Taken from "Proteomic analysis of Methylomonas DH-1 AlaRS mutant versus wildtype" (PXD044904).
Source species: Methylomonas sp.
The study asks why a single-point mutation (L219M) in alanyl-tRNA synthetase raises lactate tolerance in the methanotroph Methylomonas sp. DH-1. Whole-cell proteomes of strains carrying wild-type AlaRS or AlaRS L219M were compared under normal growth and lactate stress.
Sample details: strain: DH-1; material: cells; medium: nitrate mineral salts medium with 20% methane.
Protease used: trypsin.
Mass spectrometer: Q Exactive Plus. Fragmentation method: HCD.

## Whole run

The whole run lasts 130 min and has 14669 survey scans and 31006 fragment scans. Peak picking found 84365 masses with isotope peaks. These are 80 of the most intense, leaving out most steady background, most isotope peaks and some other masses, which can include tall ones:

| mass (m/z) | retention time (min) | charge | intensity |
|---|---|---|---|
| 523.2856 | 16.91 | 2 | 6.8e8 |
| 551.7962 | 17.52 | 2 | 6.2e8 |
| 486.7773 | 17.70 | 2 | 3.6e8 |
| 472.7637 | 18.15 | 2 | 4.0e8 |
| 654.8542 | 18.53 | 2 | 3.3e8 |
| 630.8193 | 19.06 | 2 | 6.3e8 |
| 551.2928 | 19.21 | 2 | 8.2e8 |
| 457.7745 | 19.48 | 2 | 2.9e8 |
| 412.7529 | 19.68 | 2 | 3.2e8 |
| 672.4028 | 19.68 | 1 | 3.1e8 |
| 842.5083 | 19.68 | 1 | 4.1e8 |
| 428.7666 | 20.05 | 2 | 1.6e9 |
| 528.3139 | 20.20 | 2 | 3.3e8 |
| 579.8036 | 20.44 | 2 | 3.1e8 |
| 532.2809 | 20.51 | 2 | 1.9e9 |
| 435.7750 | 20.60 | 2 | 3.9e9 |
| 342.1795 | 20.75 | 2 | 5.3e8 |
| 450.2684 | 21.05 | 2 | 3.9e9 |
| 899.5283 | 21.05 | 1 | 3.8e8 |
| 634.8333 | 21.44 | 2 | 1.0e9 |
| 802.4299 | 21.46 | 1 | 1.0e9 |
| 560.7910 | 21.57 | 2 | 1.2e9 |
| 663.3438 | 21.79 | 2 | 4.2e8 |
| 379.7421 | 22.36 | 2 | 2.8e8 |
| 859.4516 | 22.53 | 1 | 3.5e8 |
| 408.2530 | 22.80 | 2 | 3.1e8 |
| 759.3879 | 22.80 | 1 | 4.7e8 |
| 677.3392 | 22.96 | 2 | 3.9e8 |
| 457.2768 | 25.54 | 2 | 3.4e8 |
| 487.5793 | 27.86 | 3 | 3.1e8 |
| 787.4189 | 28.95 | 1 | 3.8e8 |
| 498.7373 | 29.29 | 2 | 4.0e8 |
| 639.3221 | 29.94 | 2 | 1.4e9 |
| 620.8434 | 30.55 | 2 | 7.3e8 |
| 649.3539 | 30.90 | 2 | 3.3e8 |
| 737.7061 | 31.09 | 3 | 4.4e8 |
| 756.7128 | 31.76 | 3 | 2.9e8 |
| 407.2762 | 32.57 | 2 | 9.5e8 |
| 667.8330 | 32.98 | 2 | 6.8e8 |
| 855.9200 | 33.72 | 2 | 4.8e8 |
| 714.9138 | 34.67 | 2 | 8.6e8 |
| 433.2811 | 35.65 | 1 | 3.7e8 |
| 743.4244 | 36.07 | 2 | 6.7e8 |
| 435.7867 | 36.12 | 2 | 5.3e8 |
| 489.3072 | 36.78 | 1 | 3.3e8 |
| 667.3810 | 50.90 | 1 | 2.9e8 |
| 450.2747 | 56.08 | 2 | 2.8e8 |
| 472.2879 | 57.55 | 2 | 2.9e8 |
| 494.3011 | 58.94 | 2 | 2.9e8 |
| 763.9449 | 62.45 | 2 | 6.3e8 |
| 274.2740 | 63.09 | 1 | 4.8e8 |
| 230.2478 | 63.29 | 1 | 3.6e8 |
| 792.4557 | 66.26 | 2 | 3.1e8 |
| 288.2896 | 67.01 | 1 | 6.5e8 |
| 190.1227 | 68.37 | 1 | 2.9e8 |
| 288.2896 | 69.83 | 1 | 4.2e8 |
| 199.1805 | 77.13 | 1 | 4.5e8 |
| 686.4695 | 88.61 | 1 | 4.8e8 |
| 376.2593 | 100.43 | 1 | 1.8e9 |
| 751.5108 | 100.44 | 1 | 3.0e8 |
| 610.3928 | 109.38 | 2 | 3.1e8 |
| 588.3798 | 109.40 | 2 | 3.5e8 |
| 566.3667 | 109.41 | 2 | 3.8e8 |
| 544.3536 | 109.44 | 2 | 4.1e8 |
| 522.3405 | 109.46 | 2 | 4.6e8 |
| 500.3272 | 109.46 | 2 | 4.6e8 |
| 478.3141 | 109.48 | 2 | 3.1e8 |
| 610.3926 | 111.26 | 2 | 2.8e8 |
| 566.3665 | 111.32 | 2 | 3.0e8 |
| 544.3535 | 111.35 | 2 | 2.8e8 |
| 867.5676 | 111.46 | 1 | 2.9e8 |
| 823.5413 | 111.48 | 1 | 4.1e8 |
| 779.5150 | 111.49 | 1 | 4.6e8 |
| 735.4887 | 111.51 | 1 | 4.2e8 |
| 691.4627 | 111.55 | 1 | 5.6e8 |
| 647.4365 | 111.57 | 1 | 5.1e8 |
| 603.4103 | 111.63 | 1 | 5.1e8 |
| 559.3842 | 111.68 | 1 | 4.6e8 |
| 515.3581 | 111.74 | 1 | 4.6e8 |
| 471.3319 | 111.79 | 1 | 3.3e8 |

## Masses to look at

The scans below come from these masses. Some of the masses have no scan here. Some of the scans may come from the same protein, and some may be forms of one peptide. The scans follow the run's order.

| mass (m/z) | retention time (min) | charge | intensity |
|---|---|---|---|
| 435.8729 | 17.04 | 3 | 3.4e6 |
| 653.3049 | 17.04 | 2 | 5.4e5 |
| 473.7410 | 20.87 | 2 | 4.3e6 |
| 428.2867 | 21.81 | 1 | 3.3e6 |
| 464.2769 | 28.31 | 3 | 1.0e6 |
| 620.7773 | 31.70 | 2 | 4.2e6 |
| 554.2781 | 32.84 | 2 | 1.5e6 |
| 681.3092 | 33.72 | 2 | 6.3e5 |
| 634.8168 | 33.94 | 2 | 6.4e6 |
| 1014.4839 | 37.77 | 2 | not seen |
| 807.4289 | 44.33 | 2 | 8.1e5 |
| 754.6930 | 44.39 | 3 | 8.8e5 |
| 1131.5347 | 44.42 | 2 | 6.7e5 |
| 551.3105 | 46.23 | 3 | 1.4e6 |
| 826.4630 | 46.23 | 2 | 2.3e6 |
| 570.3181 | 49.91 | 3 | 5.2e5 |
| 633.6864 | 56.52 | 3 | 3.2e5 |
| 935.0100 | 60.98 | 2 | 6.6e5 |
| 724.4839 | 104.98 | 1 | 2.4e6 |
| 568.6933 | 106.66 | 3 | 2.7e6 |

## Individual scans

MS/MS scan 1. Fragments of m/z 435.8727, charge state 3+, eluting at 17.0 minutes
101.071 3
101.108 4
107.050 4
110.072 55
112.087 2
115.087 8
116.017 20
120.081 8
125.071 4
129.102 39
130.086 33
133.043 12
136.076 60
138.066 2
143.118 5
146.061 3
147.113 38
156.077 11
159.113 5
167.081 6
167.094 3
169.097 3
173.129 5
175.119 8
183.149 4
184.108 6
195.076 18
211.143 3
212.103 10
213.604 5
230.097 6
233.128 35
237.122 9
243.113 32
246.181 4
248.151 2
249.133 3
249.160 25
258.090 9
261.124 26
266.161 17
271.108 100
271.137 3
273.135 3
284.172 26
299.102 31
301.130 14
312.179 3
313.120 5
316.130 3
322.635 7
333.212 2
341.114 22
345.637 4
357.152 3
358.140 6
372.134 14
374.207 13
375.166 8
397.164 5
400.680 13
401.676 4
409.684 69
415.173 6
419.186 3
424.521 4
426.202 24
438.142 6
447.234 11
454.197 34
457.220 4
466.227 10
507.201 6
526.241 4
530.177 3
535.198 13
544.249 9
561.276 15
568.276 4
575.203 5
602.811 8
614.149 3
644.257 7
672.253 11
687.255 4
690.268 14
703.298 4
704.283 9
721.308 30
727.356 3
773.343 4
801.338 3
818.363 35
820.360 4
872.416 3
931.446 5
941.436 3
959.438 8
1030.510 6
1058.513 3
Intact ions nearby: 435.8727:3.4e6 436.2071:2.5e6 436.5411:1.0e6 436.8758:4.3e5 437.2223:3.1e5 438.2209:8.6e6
Matched peaks:
mz,ion
147.113,y1 +K
284.172,y2 +H
447.234,y3 +Y
561.276,y4 +N
721.308,y5 +C(cam)
818.363,y6 +P
409.684,y6^2+
931.446,y7 +L
466.227,y7^2+
212.103,b2 +NP
375.166,b3 +Y
129.102,y1-18
130.086,y1-17
266.161,y2-18
544.249,y4-17
704.283,y5-17
801.338,y6-17
195.076,b2-17
357.152,b3-18
358.140,b3-17
568.276,b5-17
184.108,a2
372.134,int(PC(cam)N)
374.207,int(PYL)
415.173,int(NYH)
438.142,int(C(cam)NY)
535.198,int(PC(cam)NY)
575.203,int(C(cam)NYH)
672.253,int(PC(cam)NYH)
101.108,Imm-K
110.072,Imm-H
133.043,Imm-C(cam)
136.076,Imm-Y
Peptide candidates: {"NPYLPC(cam)NYHK": "almost certain"}
Protein: 4-alpha-glucanotransferase (A1356_03960, A0A291IFS0, Methylomonas koyamae)

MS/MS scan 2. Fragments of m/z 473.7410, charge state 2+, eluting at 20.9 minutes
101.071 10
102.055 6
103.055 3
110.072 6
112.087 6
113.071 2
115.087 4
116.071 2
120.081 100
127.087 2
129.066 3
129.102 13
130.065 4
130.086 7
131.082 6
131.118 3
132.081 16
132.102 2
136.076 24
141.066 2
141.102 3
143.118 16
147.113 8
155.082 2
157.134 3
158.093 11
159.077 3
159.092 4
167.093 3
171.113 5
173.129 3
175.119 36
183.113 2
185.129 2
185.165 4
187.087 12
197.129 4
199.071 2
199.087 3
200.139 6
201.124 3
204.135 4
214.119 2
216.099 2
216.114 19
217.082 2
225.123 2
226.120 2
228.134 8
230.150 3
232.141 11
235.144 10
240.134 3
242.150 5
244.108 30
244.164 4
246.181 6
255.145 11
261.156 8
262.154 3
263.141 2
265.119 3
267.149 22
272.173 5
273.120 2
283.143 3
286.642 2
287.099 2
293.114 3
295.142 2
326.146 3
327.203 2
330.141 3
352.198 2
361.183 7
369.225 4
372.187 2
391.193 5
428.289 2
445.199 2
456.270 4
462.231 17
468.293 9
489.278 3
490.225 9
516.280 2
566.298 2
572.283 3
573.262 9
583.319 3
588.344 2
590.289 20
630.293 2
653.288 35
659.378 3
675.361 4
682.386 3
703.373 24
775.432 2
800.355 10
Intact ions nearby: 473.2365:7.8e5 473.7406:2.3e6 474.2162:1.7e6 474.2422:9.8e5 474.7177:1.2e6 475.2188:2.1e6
Matched peaks:
mz,ion
175.119,y1 +R
391.193,y3 +TD
462.231,y4 +A
590.289,y5 +Q
703.373,y6 +L
244.108,b2 +GW
158.093,y1-17
273.120,y2-17
445.199,y4-17
572.283,y5-18
573.262,y5-17
286.642,y5-18^2+
216.114,a2
101.071,Imm-Q
112.087,Imm-R-17
159.092,Imm-W
Peptide candidates: {"GWLQATDR": "almost certain"}
Protein: 4-alpha-glucanotransferase (A1356_03960, A0A291IFS0, Methylomonas koyamae)
Likely also present: YVVDVPPR [z=2] - b2 263.141, y2 272.173, y3 369.225, y4 468.293, y5 583.319, y6 682.386

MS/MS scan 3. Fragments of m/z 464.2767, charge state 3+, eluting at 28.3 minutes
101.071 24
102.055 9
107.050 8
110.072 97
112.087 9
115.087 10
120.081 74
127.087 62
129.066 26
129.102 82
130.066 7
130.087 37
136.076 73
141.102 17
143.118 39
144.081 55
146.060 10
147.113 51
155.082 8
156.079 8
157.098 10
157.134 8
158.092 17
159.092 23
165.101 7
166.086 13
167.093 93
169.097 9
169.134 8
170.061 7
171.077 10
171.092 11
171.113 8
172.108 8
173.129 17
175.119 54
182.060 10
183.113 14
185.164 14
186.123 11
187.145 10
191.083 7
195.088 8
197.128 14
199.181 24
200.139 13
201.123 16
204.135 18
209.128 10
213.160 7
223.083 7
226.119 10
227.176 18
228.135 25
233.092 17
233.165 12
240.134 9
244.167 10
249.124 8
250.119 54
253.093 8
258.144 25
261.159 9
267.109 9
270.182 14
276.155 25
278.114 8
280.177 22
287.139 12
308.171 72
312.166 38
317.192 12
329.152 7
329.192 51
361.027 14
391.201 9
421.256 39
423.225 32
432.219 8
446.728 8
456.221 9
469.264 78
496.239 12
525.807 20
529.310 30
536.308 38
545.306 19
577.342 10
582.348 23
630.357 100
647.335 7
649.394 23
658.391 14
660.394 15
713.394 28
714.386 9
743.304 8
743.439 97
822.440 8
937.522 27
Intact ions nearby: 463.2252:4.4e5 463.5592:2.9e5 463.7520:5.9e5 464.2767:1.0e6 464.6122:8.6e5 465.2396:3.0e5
Matched peaks:
mz,ion
175.119,y1 +R
329.192,y3 +PG
165.101,y3^2+
529.310,y5 +SL
630.357,y6 +T
743.439,y7 +I
937.522,y8 +H(cam)
469.264,y8^2+
525.807,y9^2+ +L
582.348,y10^2+ +L
660.394,y12^2+ +GV
129.066,b2 +AG
228.135,b3 +V
158.092,y1-17
312.166,y3-17
101.071,a2
200.139,a3
270.182,int(GVL)
421.256,int(LLH(cam))
110.072,Imm-H
112.087,Imm-R-17
Peptide candidates: {"AGVLLH(cam)ITSLPGR": "highly likely"}
Protein: 4-alpha-glucanotransferase (A1356_03960, A0A291IFS0, Methylomonas koyamae)

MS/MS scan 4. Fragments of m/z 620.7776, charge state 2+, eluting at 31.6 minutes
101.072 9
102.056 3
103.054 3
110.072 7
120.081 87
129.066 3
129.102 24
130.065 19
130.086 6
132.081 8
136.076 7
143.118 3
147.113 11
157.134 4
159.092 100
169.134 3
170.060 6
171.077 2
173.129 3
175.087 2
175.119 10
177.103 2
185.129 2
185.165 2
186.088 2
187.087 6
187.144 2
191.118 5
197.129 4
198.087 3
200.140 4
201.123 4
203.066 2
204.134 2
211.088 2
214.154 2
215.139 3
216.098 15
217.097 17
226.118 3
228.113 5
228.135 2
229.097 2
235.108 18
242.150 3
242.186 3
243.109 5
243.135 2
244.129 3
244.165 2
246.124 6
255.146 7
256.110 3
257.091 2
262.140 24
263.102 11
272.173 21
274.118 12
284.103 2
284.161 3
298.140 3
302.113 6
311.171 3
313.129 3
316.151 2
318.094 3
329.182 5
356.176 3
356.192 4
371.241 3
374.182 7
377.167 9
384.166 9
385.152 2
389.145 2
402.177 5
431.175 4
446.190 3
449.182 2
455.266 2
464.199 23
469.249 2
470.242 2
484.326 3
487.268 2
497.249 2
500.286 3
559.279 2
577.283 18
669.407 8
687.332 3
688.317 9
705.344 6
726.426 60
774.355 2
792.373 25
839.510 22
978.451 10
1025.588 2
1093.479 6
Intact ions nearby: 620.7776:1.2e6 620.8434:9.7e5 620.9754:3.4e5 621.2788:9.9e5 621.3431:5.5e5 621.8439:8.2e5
Matched peaks:
mz,ion
147.113,y1 +K
262.140,y2 +D
377.167,y3 +D
464.199,y4 +S
577.283,y5 +L
705.344,y6 +Q
792.373,y7 +S
978.451,y8 +W
1093.479,y9 +D
263.102,b2 +FD
449.182,b3 +W
129.102,y1-18
130.086,y1-17
244.129,y2-18
446.190,y4-18
687.332,y6-18
688.317,y6-17
774.355,y7-18
431.175,b3-18
235.108,a2
173.129,int(LS-28)
201.123,int(LS)
203.066,int(SD)
214.154,int(QL-28)
242.150,int(QL)
246.124,int(WS-28)
256.110,int(WS-18)
274.118,int(WS)
298.140,int(LSD-18)
302.113,int(DW)
311.171,int(SQL-18)
316.151,int(LSD)
318.094,int(SDD)
329.182,int(SQL)
389.145,int(DWS)
101.072,Imm-Q
120.081,Imm-F
159.092,Imm-W
Peptide candidates: {"FDWSQLSDDK": "almost certain"}
Protein: 4-alpha-glucanotransferase (A1356_03960, A0A291IFS0, Methylomonas koyamae)
Likely also present: AGSWIGGQLVPR [z=2] - b2 129.066, y1 175.119, b3 216.098, y2 272.173, y3 371.241, b4 402.177, y4 484.326, y6 669.407, y7 726.426, y8 839.510, y9 1025.588

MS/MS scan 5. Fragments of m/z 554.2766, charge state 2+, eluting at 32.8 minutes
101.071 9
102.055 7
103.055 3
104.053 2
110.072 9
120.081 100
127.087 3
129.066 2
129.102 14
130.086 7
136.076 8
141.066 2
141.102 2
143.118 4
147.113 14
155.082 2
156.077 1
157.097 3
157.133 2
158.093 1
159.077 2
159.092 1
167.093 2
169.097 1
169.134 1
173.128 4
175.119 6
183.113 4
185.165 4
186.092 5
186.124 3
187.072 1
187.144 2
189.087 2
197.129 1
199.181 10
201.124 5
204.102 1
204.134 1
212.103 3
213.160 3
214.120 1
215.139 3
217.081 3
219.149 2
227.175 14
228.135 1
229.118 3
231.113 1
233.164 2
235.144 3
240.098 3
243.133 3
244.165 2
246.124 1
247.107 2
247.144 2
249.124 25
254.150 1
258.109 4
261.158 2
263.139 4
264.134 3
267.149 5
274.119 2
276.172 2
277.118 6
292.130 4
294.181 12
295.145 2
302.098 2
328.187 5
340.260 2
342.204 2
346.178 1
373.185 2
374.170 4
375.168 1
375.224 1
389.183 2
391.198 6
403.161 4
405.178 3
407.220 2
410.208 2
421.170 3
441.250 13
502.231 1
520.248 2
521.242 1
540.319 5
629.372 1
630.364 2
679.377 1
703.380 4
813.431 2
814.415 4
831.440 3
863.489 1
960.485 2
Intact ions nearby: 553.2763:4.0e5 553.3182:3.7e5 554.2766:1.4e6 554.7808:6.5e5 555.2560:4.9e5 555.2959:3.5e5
Matched peaks:
mz,ion
147.113,y1 +K
294.181,y2 +F
441.250,y3 +F
540.319,y4 +V
703.380,y5 +Y
831.440,y6 +Q
960.485,y7 +E
277.118,b2 +FE
405.178,b3 +Q
129.102,y1-18
130.086,y1-17
276.172,y2-18
814.415,y6-17
249.124,a2
219.149,int(VF-28)
235.144,int(YV-28)
240.098,int(EQ-18)
247.144,int(VF)
258.109,int(EQ)
263.139,int(YV)
264.134,int(QY-28)
267.149,int(FF-28)
292.130,int(QY)
295.145,int(FF)
391.198,int(QYV)
403.161,int(EQY-18)
410.208,int(YVF)
421.170,int(EQY)
101.071,Imm-Q
102.055,Imm-E
120.081,Imm-F
136.076,Imm-Y
Peptide candidates: {"FEQYVFFK": "almost certain"}
Protein: 4-alpha-glucanotransferase (A1356_03960, A0A291IFS0, Methylomonas koyamae)

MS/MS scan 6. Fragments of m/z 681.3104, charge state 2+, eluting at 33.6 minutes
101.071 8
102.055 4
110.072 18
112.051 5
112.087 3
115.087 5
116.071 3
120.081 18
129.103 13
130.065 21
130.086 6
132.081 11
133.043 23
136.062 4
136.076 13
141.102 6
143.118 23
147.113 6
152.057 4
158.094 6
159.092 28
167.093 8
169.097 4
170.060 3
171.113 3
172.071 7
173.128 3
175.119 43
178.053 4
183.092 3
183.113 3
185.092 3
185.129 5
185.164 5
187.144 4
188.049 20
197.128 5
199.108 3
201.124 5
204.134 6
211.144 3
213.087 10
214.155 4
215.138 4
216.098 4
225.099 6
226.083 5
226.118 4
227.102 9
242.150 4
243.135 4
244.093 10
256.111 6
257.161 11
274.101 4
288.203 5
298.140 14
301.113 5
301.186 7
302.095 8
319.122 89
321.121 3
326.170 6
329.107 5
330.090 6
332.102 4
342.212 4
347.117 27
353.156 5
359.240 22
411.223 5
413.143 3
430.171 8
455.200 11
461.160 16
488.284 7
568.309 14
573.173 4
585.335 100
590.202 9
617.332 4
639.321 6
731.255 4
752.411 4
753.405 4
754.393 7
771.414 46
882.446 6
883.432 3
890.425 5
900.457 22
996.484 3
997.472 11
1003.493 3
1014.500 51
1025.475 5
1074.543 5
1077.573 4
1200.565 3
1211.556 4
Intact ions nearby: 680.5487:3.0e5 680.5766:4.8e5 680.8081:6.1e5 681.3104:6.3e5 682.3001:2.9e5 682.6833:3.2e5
Matched peaks:
mz,ion
175.119,y1 +R
288.203,y2 +L
359.240,y3 +A
488.284,y4 +E
585.335,y5 +P
771.414,y6 +W
900.457,y7 +E
1014.500,y8 +N
347.117,b2 +C(cam)W
461.160,b3 +N
590.202,b4 +E
158.094,y1-17
342.212,y3-17
568.309,y5-17
753.405,y6-18
754.393,y6-17
882.446,y7-18
883.432,y7-17
996.484,y8-18
997.472,y8-17
329.107,b2-18
573.173,b4-17
133.043,a1
319.122,a2
185.129,int(AL)
199.108,int(PE-28)
216.098,int(NE-28)
226.083,int(NE-18)
227.102,int(PE)
244.093,int(NE)
298.140,int(PEA)
411.223,int(PEAL)
430.171,int(WNE)
102.055,Imm-E
112.087,Imm-R-17
159.092,Imm-W
Peptide candidates: {"C(cam)WNEWPEALR at M+1": "almost certain"}
Protein: 4-alpha-glucanotransferase (A1356_03960, A0A291IFS0, Methylomonas koyamae)

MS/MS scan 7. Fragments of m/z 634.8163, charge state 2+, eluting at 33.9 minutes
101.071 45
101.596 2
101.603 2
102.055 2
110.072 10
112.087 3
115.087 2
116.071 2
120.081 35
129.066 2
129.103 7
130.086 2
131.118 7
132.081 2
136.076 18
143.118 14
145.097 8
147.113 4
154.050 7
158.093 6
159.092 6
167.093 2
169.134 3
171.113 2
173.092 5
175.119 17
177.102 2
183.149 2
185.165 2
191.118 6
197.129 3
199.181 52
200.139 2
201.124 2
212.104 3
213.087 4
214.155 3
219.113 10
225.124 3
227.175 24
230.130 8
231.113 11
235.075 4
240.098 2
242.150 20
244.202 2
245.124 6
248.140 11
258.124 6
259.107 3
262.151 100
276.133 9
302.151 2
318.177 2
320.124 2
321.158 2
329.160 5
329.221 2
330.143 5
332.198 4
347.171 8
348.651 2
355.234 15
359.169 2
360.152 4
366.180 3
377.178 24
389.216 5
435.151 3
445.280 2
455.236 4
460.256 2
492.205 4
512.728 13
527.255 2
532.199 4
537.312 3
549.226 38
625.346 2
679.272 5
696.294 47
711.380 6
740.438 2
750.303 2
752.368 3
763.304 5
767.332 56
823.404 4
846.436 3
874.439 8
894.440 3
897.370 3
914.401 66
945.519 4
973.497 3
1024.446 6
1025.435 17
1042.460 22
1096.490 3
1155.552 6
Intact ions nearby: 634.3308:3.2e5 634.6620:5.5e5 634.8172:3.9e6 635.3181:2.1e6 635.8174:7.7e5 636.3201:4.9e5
Matched peaks:
mz,ion
175.119,y1 +R
262.151,y2 +S
377.178,y3 +D
492.205,y4 +D
549.226,y5 +G
696.294,y6 +F
348.651,y6^2+
767.332,y7 +A
914.401,y8 +F
1042.460,y9 +Q
1155.552,y10 +L
227.175,b2 +IL
355.234,b3 +Q
158.093,y1-17
245.124,y2-17
359.169,y3-18
360.152,y3-17
532.199,y5-17
679.272,y6-17
750.303,y7-17
897.370,y8-17
1024.446,y9-18
1025.435,y9-17
512.728,y9-18^2+
874.439,b8-18
199.181,a2
191.118,int(FA-28)
214.155,int(LQ-28)
219.113,int(FA)
242.150,int(LQ)
248.140,int(QF-28)
276.133,int(QF)
320.124,int(FGD)
347.171,int(QFA)
366.180,int(FAF)
389.216,int(LQF)
435.151,int(FGDD)
460.256,int(LQFA)
101.071,Imm-Q
112.087,Imm-R-17
120.081,Imm-F
Peptide candidates: {"ILQFAFGDDSR": "almost certain"}
Protein: 4-alpha-glucanotransferase (A1356_03960, A0A291IFS0, Methylomonas koyamae)

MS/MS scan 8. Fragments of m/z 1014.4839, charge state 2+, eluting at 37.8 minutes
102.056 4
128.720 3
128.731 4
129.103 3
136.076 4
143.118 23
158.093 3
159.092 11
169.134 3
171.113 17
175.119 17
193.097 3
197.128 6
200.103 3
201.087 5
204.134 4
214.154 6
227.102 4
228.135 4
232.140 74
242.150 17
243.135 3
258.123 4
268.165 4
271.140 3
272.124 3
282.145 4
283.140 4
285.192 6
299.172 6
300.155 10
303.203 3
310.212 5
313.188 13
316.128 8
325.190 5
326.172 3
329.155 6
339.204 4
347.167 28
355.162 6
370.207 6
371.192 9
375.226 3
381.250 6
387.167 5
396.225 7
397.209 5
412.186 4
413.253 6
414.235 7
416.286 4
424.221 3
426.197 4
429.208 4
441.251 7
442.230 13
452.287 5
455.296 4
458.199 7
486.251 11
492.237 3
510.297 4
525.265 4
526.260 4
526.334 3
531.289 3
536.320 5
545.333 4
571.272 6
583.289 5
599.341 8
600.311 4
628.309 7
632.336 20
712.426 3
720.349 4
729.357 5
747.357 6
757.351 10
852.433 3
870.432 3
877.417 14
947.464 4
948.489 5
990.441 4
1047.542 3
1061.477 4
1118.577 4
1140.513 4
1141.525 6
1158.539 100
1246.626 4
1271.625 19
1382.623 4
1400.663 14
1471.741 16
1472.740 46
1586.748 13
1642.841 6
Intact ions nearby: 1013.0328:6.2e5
Matched peaks:
mz,ion
175.119,y1 +R
232.140,y2 +G
347.167,y3 +N(deam)
531.289,y5 +AI
632.336,y6 +T
747.357,y7 +D
990.441,y9 +NE
1061.477,y10 +A
1158.539,y11 +P
1271.625,y12 +I
1400.663,y13 +E
1586.748,y14 +W
171.113,b2 +GL
300.155,b3 +E
371.192,b4 +A
442.230,b5 +A
628.309,b6 +W
757.351,b7 +E
870.432,b8 +I
158.093,y1-17
329.155,y3-18
729.357,y7-18
282.145,b3-18
424.221,b5-18
852.433,b8-18
143.118,a2
414.235,a5
600.311,a6
201.087,int(EA)
243.135,int(LE)
258.123,int(AW)
272.124,int(EAA)
283.140,int(PAN)
316.128,int(WE)
387.167,int(AWE)
396.225,int(IPAN)
412.186,int(PANE)
102.056,Imm-E
159.092,Imm-W
Peptide candidates: {"GLEAAWEIPANEDTAIN(deam)GR": "almost certain"}
Protein: 4-alpha-glucanotransferase (A1356_03960, A0A291IFS0, Methylomonas koyamae)

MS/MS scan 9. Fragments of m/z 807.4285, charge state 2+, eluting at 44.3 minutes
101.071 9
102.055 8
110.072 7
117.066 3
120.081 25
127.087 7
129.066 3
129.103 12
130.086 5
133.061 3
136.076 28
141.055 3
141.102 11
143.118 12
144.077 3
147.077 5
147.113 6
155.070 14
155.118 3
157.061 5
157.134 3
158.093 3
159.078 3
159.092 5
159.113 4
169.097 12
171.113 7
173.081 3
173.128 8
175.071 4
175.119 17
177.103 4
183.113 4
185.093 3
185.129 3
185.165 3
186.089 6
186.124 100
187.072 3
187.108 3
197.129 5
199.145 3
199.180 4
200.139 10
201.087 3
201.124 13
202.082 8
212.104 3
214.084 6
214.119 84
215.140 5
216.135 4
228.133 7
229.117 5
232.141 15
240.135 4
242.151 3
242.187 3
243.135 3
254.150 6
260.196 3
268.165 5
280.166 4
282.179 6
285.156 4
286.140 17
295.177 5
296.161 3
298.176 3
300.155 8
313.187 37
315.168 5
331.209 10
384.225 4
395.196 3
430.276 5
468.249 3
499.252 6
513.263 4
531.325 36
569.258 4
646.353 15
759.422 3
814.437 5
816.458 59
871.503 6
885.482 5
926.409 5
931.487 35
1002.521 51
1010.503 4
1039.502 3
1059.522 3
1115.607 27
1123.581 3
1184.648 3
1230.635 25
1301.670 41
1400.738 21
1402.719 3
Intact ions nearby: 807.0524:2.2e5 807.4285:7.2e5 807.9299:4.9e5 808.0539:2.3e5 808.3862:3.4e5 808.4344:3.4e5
Matched peaks:
mz,ion
175.119,y1 +R
232.141,y2 +G
331.209,y3 +V
430.276,y4 +V
531.325,y5 +T
646.353,y6 +D
816.458,y8 +GL
931.487,y9 +D
1002.521,y10 +A
1115.607,y11 +L
1230.635,y12 +D
1301.670,y13 +A
1400.738,y14 +V
214.119,b2 +NV
313.187,b3 +V
384.225,b4 +A
499.252,b5 +D
158.093,y1-17
295.177,b3-18
296.161,b3-17
186.124,a2
143.118,int(VA-28)
157.134,int(LA-28)
159.078,int(AD-28)
171.113,int(VA)
173.128,int(TV-28)
183.113,int(TV-18)
185.129,int(LA)
187.072,int(AD)
199.145,int(VV)
201.124,int(TV)
229.117,int(DL)
286.140,int(VAD)
300.155,int(ADL)
Peptide candidates: {"NVVADLADGLDTVVGR": "almost certain"}
Protein: ABC transporter ATP-binding protein (A1356_15835, A0AA91DAT3, Methylomonas koyamae)

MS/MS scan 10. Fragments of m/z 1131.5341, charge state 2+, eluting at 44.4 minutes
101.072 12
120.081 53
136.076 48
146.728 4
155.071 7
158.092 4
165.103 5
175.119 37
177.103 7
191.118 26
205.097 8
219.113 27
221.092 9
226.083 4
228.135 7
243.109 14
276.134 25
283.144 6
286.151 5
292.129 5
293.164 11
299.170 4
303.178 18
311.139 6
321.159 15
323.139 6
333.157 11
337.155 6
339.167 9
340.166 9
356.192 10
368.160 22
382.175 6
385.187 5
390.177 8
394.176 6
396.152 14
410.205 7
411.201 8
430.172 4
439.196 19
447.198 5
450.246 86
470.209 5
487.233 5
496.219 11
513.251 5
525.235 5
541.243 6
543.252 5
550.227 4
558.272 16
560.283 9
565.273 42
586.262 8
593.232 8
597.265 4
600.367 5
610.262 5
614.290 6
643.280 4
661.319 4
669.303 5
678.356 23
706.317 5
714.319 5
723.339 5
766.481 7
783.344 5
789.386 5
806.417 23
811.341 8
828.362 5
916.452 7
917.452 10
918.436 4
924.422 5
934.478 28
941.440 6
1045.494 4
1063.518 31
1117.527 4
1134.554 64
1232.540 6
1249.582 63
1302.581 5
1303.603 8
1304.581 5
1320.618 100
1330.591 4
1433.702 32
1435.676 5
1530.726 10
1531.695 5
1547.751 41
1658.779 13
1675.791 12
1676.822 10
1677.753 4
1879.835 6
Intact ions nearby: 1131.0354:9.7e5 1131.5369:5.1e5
Matched peaks:
mz,ion
175.119,y1 +R
303.178,y2 +Q
450.246,y3 +F
565.273,y4 +D
678.356,y5 +L
806.417,y6 +Q
934.478,y7 +Q
1063.518,y8 +E
1134.554,y9 +A
1249.582,y10 +D
1320.618,y11 +A
1433.702,y12 +L
1547.751,y13 +N
1675.791,y14 +Q
219.113,b2 +AF
382.175,b3 +Y
439.196,b4 +G
586.262,b5 +F
714.319,b6 +Q
828.362,b7 +N
158.092,y1-17
286.151,y2-17
789.386,y6-17
917.452,y7-17
1117.527,y9-17
1303.603,y11-17
1530.726,y13-17
1658.779,y14-17
811.341,b7-17
924.422,b8-17
191.118,a2
411.201,a4
558.272,a5
177.103,int(GF-28)
205.097,int(GF)
221.092,int(YG)
228.135,int(NL)
243.109,int(QN)
276.134,int(FQ)
283.144,int(FY-28)
299.170,int(NLA)
311.139,int(FY)
333.157,int(GFQ)
356.192,int(QNL)
368.160,int(FYG)
390.177,int(FQN)
447.198,int(GFQN)
496.219,int(YGFQ)
101.072,Imm-Q
120.081,Imm-F
136.076,Imm-Y
Peptide candidates: {"AFYGFQNLADAEQQLDFQR at M+1": "almost certain"}
Protein: 4-alpha-glucanotransferase (A1356_03960, A0A291IFS0, Methylomonas koyamae)

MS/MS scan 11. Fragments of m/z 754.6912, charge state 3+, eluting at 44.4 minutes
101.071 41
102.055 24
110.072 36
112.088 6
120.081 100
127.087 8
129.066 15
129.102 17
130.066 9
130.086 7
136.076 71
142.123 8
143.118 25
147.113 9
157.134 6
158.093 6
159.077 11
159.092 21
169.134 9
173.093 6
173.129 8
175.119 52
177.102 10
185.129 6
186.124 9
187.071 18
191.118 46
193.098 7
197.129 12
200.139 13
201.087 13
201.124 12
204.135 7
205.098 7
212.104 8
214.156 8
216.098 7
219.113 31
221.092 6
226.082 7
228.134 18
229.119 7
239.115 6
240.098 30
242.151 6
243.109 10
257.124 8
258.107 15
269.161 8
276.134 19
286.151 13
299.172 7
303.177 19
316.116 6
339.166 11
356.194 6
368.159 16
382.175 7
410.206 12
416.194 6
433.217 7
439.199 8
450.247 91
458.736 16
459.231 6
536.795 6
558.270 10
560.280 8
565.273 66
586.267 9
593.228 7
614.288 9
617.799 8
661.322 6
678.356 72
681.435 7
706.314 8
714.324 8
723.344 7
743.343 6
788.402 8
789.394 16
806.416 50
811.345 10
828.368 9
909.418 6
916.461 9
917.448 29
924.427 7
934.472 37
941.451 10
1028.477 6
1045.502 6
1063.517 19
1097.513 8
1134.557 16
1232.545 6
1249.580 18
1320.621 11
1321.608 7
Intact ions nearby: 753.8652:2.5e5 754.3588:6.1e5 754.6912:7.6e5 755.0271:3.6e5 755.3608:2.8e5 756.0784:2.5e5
Matched peaks:
mz,ion
175.119,y1 +R
303.177,y2 +Q
450.247,y3 +F
565.273,y4 +D
678.356,y5 +L
806.416,y6 +Q
934.472,y7 +Q
1063.517,y8 +E
1134.557,y9 +A
1249.580,y10 +D
1320.621,y11 +A
219.113,b2 +AF
382.175,b3 +Y
439.199,b4 +G
586.267,b5 +F
714.324,b6 +Q
828.368,b7 +N
941.451,b8 +L
158.093,y1-17
286.151,y2-17
433.217,y3-17
788.402,y6-18
789.394,y6-17
916.461,y7-18
917.448,y7-17
458.736,y7-18^2+
459.231,y7-17^2+
1045.502,y8-18
1232.545,y10-17
811.345,b7-17
924.427,b8-17
191.118,a2
558.270,a5
157.134,int(LA-28)
159.077,int(AD-28)
173.093,int(AE-28)
177.102,int(GF-28)
185.129,int(LA)
187.071,int(AD)
193.098,int(YG-28)
200.139,int(NL-28)
201.087,int(AE)
201.124,int(LD-28)
205.098,int(GF)
214.156,int(QL-28)
221.092,int(YG)
228.134,int(NL)
229.119,int(LD)
240.098,int(EQ-18)
242.151,int(QL)
243.109,int(QN)
257.124,int(QQ)
258.107,int(EQ)
276.134,int(FQ)
299.172,int(NLA)
316.116,int(DAE)
356.194,int(QNL)
368.159,int(FYG)
101.071,Imm-Q
102.055,Imm-E
112.088,Imm-R-17
120.081,Imm-F
136.076,Imm-Y
Peptide candidates: {"AFYGFQNLADAEQQLDFQR at M+1": "almost certain"}
Protein: 4-alpha-glucanotransferase (A1356_03960, A0A291IFS0, Methylomonas koyamae)

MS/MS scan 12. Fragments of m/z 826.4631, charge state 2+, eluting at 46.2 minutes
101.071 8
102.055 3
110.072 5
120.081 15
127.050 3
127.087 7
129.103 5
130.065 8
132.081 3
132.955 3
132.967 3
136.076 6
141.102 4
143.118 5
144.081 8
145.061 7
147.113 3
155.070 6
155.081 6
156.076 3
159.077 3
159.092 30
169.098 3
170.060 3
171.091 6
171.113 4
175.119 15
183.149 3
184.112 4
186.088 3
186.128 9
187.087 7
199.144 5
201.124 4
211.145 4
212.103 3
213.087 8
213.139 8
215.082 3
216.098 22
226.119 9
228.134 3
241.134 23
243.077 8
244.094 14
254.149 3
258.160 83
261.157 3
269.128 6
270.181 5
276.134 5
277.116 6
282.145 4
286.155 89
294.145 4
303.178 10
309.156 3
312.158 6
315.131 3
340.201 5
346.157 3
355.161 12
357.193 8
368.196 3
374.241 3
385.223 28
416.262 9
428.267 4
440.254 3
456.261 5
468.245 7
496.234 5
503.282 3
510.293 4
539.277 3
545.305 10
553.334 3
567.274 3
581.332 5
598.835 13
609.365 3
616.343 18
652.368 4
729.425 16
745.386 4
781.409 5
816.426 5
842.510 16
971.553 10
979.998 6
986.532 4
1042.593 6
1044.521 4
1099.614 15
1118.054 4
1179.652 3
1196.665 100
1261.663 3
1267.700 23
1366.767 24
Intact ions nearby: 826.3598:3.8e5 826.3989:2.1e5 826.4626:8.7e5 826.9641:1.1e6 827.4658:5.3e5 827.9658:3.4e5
Matched peaks:
mz,ion
175.119,y1 +R
303.178,y2 +Q
416.262,y3 +I
545.305,y4 +E
616.343,y5 +A
729.425,y6 +L
842.510,y7 +L
971.553,y8 +E
1042.593,y9 +A
1099.614,y10 +G
1196.665,y11 +P
598.835,y11^2+
1267.700,y12 +A
1366.767,y13 +V
286.155,b2 +WV
385.223,b3 +V
456.261,b4 +A
258.160,a2
428.267,a4
127.087,int(PG-28)
141.102,int(AP-28)
143.118,int(VA-28)
155.081,int(PG)
169.098,int(AP)
171.113,int(VA)
199.144,int(VV)
226.119,int(APG)
270.181,int(VVA)
355.161,int(PGAE)
468.245,int(PGAEL)
581.332,int(PGAELL)
101.071,Imm-Q
102.055,Imm-E
159.092,Imm-W
Peptide candidates: {"WVVAPGAELLAEIQR": "almost certain"}
Protein: 4-alpha-glucanotransferase (A1356_03960, A0A291IFS0, Methylomonas koyamae)

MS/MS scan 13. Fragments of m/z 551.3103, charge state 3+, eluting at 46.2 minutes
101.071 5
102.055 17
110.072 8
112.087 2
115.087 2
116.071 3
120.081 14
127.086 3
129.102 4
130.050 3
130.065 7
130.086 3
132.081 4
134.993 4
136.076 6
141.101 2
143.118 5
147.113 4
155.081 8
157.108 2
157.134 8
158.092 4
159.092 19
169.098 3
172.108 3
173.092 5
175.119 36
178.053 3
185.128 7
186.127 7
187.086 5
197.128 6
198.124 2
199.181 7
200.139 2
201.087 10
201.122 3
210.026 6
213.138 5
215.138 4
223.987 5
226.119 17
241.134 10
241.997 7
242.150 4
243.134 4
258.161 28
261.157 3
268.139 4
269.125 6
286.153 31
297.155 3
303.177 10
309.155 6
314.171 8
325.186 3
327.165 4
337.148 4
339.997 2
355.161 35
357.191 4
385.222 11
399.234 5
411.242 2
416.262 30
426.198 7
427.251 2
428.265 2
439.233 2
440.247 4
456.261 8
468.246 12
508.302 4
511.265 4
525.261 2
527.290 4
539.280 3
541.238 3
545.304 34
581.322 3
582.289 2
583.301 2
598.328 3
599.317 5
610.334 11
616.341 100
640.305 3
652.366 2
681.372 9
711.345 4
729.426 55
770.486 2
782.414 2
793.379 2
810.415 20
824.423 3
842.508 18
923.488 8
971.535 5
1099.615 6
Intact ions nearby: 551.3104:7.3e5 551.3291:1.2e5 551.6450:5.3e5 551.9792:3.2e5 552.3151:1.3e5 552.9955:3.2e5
The same neutral mass as scan 12, in a different charge state and at about the same time. Recurring here: that scan's y1, y2, y3, y4, y5, y6, y7 and y10.
Matched peaks:
mz,ion
175.119,y1 +R
303.177,y2 +Q
416.262,y3 +I
545.304,y4 +E
616.341,y5 +A
729.426,y6 +L
842.508,y7 +L
1099.615,y10 +GAE
286.153,b2 +WV
385.222,b3 +V
456.261,b4 +A
610.334,b6 +PG
681.372,b7 +A
810.415,b8 +E
157.108,y1-18
158.092,y1-17
399.234,y3-17
527.290,y4-18
598.328,y5-18
599.317,y5-17
258.161,a2
428.265,a4
782.414,a8
127.086,int(PG-28)
141.101,int(AP-28)
155.081,int(PG)
157.134,int(LA-28)
169.098,int(AP)
173.092,int(AE-28)
185.128,int(LA)
201.087,int(AE)
215.138,int(EL-28)
226.119,int(APG)
242.150,int(IQ)
243.134,int(EL)
297.155,int(APGA)
314.171,int(AEL)
325.186,int(VAPG)
355.161,int(PGAE)
468.246,int(PGAEL)
101.071,Imm-Q
102.055,Imm-E
112.087,Imm-R-17
159.092,Imm-W
Peptide candidates: {"WVVAPGAELLAEIQR": "almost certain"}
Protein: 4-alpha-glucanotransferase (A1356_03960, A0A291IFS0, Methylomonas koyamae)

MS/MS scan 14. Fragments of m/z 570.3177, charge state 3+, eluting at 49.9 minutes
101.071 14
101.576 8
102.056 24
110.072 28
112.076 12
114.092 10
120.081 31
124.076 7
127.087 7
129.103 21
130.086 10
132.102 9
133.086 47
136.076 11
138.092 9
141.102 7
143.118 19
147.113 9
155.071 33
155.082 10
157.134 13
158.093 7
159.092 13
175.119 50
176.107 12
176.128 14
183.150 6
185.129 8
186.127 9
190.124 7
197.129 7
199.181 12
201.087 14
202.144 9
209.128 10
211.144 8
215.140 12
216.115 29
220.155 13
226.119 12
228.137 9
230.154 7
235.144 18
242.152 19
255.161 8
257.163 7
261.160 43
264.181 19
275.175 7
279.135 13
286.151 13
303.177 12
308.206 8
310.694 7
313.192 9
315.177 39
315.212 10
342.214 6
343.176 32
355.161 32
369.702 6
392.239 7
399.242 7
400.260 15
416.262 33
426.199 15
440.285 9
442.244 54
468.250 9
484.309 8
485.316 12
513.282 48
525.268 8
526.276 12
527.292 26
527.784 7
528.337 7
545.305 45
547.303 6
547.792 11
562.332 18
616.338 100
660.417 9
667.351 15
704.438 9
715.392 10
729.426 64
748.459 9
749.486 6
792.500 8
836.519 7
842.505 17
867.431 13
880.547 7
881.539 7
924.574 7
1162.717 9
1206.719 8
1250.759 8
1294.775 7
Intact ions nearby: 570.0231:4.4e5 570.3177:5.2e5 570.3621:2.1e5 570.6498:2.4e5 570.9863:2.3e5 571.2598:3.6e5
Relative to scan 12, the neutral mass is about 57.02 Da heavier. Recurring here: that scan's y1, y2, y3, y4, y5, y6 and y7. Moved by the same mass: that scan's b2 to 343.176, b3 to 442.244, b4 to 513.282.
Matched peaks:
mz,ion
175.119,y1 +R
303.177,y2 +Q
416.262,y3 +I
545.305,y4 +E
616.338,y5 +A
729.426,y6 +L
842.505,y7 +L
343.176,b2 +(cam)-WV
442.244,b3 +V
513.282,b4 +A
667.351,b6 +PG
867.431,b8 +AE
158.093,y1-17
286.151,y2-17
399.242,y3-17
527.292,y4-18
216.115,a1
315.177,a2
226.119,int(APG)
355.161,int(PGAE)
101.071,Imm-Q
102.056,Imm-E
159.092,Imm-W
Peptide candidates: {"(cam)-WVVAPGAELLAEIQR": "more likely than not"}
Protein: 4-alpha-glucanotransferase (A1356_03960, A0A291IFS0, Methylomonas koyamae), if the peptide is right

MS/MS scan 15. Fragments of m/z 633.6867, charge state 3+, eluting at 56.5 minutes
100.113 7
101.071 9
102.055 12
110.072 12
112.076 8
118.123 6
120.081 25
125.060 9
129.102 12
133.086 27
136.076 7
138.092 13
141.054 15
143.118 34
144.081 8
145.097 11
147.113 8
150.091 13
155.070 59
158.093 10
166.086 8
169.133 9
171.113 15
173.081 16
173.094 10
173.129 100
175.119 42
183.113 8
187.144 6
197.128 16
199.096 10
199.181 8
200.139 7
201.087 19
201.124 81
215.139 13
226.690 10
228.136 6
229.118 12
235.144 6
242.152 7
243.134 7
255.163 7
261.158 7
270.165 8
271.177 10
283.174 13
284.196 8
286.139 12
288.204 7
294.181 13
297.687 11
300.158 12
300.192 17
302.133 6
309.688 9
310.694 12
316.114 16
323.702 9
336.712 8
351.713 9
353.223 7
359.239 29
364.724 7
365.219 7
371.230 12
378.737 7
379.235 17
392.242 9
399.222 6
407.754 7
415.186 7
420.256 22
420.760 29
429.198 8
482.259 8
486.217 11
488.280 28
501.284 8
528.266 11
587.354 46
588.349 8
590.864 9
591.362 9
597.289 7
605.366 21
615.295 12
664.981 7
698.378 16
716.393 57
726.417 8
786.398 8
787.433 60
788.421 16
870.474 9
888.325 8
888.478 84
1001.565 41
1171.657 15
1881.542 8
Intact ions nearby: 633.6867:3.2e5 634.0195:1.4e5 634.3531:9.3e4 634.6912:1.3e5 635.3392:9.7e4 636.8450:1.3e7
Matched peaks:
mz,ion
175.119,y1 +R
288.204,y2 +L
359.239,y3 +A
488.280,y4 +E
587.354,y5 +V
294.181,y5^2+
716.393,y6 +E
787.433,y7 +A
888.478,y8 +T
1001.565,y9 +I
501.284,y9^2+
1171.657,y11 +GI
201.124,b2 +SL
300.192,b3 +V
371.230,b4 +A
615.295,b6 +ED
158.093,y1-17
271.177,y2-17
698.378,y6-18
870.474,y8-18
183.113,b2-18
353.223,b4-18
482.259,b5-18
597.289,b6-18
173.129,a2
143.118,int(VA-28)
145.097,int(TA-28)
171.113,int(VA)
173.094,int(TA)
187.144,int(IT-28)
197.128,int(IT-18)
201.087,int(AE)
215.139,int(IT)
229.118,int(DL)
284.196,int(LVA)
286.139,int(DLG)
300.158,int(VAE)
302.133,int(TAE)
316.114,int(AED)
399.222,int(DLGI)
415.186,int(VAED)
429.198,int(AEDL)
102.055,Imm-E
Peptide candidates: {"SLVAEDLGIITAEVEALR": "almost certain"}
Protein: 4-alpha-glucanotransferase (A1356_03960, A0A291IFS0, Methylomonas koyamae)

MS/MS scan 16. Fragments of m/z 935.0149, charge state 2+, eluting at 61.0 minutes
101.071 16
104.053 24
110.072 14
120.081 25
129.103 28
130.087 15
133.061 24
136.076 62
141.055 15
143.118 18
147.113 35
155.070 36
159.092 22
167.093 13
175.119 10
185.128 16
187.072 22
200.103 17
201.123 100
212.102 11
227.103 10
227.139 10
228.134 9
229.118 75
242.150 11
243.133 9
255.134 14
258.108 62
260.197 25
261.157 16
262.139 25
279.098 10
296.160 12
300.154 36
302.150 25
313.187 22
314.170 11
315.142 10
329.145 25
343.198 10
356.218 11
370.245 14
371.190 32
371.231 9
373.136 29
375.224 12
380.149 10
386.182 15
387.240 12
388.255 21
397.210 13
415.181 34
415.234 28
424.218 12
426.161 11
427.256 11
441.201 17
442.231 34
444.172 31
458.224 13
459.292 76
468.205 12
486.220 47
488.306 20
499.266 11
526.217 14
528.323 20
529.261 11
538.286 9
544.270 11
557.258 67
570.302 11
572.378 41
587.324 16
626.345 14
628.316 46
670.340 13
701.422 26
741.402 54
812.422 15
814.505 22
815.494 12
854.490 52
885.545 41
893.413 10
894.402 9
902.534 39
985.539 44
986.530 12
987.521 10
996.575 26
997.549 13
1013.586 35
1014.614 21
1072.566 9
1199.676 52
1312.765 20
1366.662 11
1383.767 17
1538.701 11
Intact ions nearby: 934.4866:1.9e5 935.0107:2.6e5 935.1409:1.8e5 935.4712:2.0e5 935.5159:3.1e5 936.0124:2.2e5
Matched peaks:
mz,ion
147.113,y1 +K
260.197,y2 +L
388.255,y3 +Q
459.292,y4 +A
572.378,y5 +I
701.422,y6 +E
814.505,y7 +L
885.545,y8 +A
1013.586,y9 +Q
1199.676,y10 +W
1312.765,y11 +L
229.118,b2 +DI
300.154,b3 +A
415.181,b4 +D
486.220,b5 +A
557.258,b6 +A
670.340,b7 +L
129.103,y1-18
130.087,y1-17
370.245,y3-18
371.231,y3-17
996.575,y9-17
468.205,b5-18
201.123,a2
458.224,a5
529.261,a6
258.108,int(ADA)
296.160,int(ALE-18)
313.187,int(QAL)
314.170,int(ALE)
329.145,int(ADAA)
356.218,int(LEI)
371.190,int(IADA)
386.182,int(WQA)
427.256,int(ALEI)
442.231,int(QALE)
499.266,int(ALWQ)
101.071,Imm-Q
159.092,Imm-W
Peptide candidates: {"DIADAALWQALEIAQLK": "highly likely"}
Protein: ABC transporter ATP-binding protein (A1356_15835, A0AA91DAT3, Methylomonas koyamae)

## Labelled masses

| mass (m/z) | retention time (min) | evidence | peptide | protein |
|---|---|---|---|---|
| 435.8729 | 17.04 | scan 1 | NPYLPC(cam)NYHK | 4-alpha-glucanotransferase (A0A291IFS0) |
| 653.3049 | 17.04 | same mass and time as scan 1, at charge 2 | NPYLPC(cam)NYHK | 4-alpha-glucanotransferase (A0A291IFS0) |
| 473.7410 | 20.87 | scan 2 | GWLQATDR | 4-alpha-glucanotransferase (A0A291IFS0) |
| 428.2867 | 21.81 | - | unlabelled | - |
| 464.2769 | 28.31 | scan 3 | AGVLLH(cam)ITSLPGR | 4-alpha-glucanotransferase (A0A291IFS0) |
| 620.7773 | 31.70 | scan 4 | FDWSQLSDDK | 4-alpha-glucanotransferase (A0A291IFS0) |
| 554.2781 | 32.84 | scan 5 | FEQYVFFK | 4-alpha-glucanotransferase (A0A291IFS0) |
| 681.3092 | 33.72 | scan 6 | C(cam)WNEWPEALR at M+1 | 4-alpha-glucanotransferase (A0A291IFS0) |
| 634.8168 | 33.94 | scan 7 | ILQFAFGDDSR | 4-alpha-glucanotransferase (A0A291IFS0) |
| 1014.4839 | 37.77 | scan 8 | GLEAAWEIPANEDTAIN(deam)GR | 4-alpha-glucanotransferase (A0A291IFS0) |
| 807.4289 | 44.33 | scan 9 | NVVADLADGLDTVVGR | ABC transporter ATP-binding protein (A0AA91DAT3) |
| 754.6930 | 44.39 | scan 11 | AFYGFQNLADAEQQLDFQR at M+1 | 4-alpha-glucanotransferase (A0A291IFS0) |
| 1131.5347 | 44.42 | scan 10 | AFYGFQNLADAEQQLDFQR at M+1 | 4-alpha-glucanotransferase (A0A291IFS0) |
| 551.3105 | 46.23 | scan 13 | WVVAPGAELLAEIQR | 4-alpha-glucanotransferase (A0A291IFS0) |
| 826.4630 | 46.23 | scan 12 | WVVAPGAELLAEIQR | 4-alpha-glucanotransferase (A0A291IFS0) |
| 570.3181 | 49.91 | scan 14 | (cam)-WVVAPGAELLAEIQR (uncertain) | 4-alpha-glucanotransferase (A0A291IFS0), if the peptide is right |
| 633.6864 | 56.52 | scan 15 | SLVAEDLGIITAEVEALR | 4-alpha-glucanotransferase (A0A291IFS0) |
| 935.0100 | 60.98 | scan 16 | DIADAALWQALEIAQLK | ABC transporter ATP-binding protein (A0AA91DAT3) |
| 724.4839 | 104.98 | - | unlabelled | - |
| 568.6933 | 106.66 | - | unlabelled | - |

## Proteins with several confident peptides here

- Scans 1, 2, 3, 4, 5, 6, 7, 8, 10, 11, 12, 13 and 15: 11 peptides of 4-alpha-glucanotransferase (A1356_03960, A0A291IFS0, Methylomonas koyamae). These scans cover residues 10-22, 84-91, 110-128, 154-163, 186-193, 296-329, 335-352, 362-382 and 468-477 of its 490 residues. Scan 14 may belong here too.
- Scans 9 and 16: 2 peptides of ABC transporter ATP-binding protein (A1356_15835, A0AA91DAT3, Methylomonas koyamae). These scans cover residues 473-505 of its 609 residues.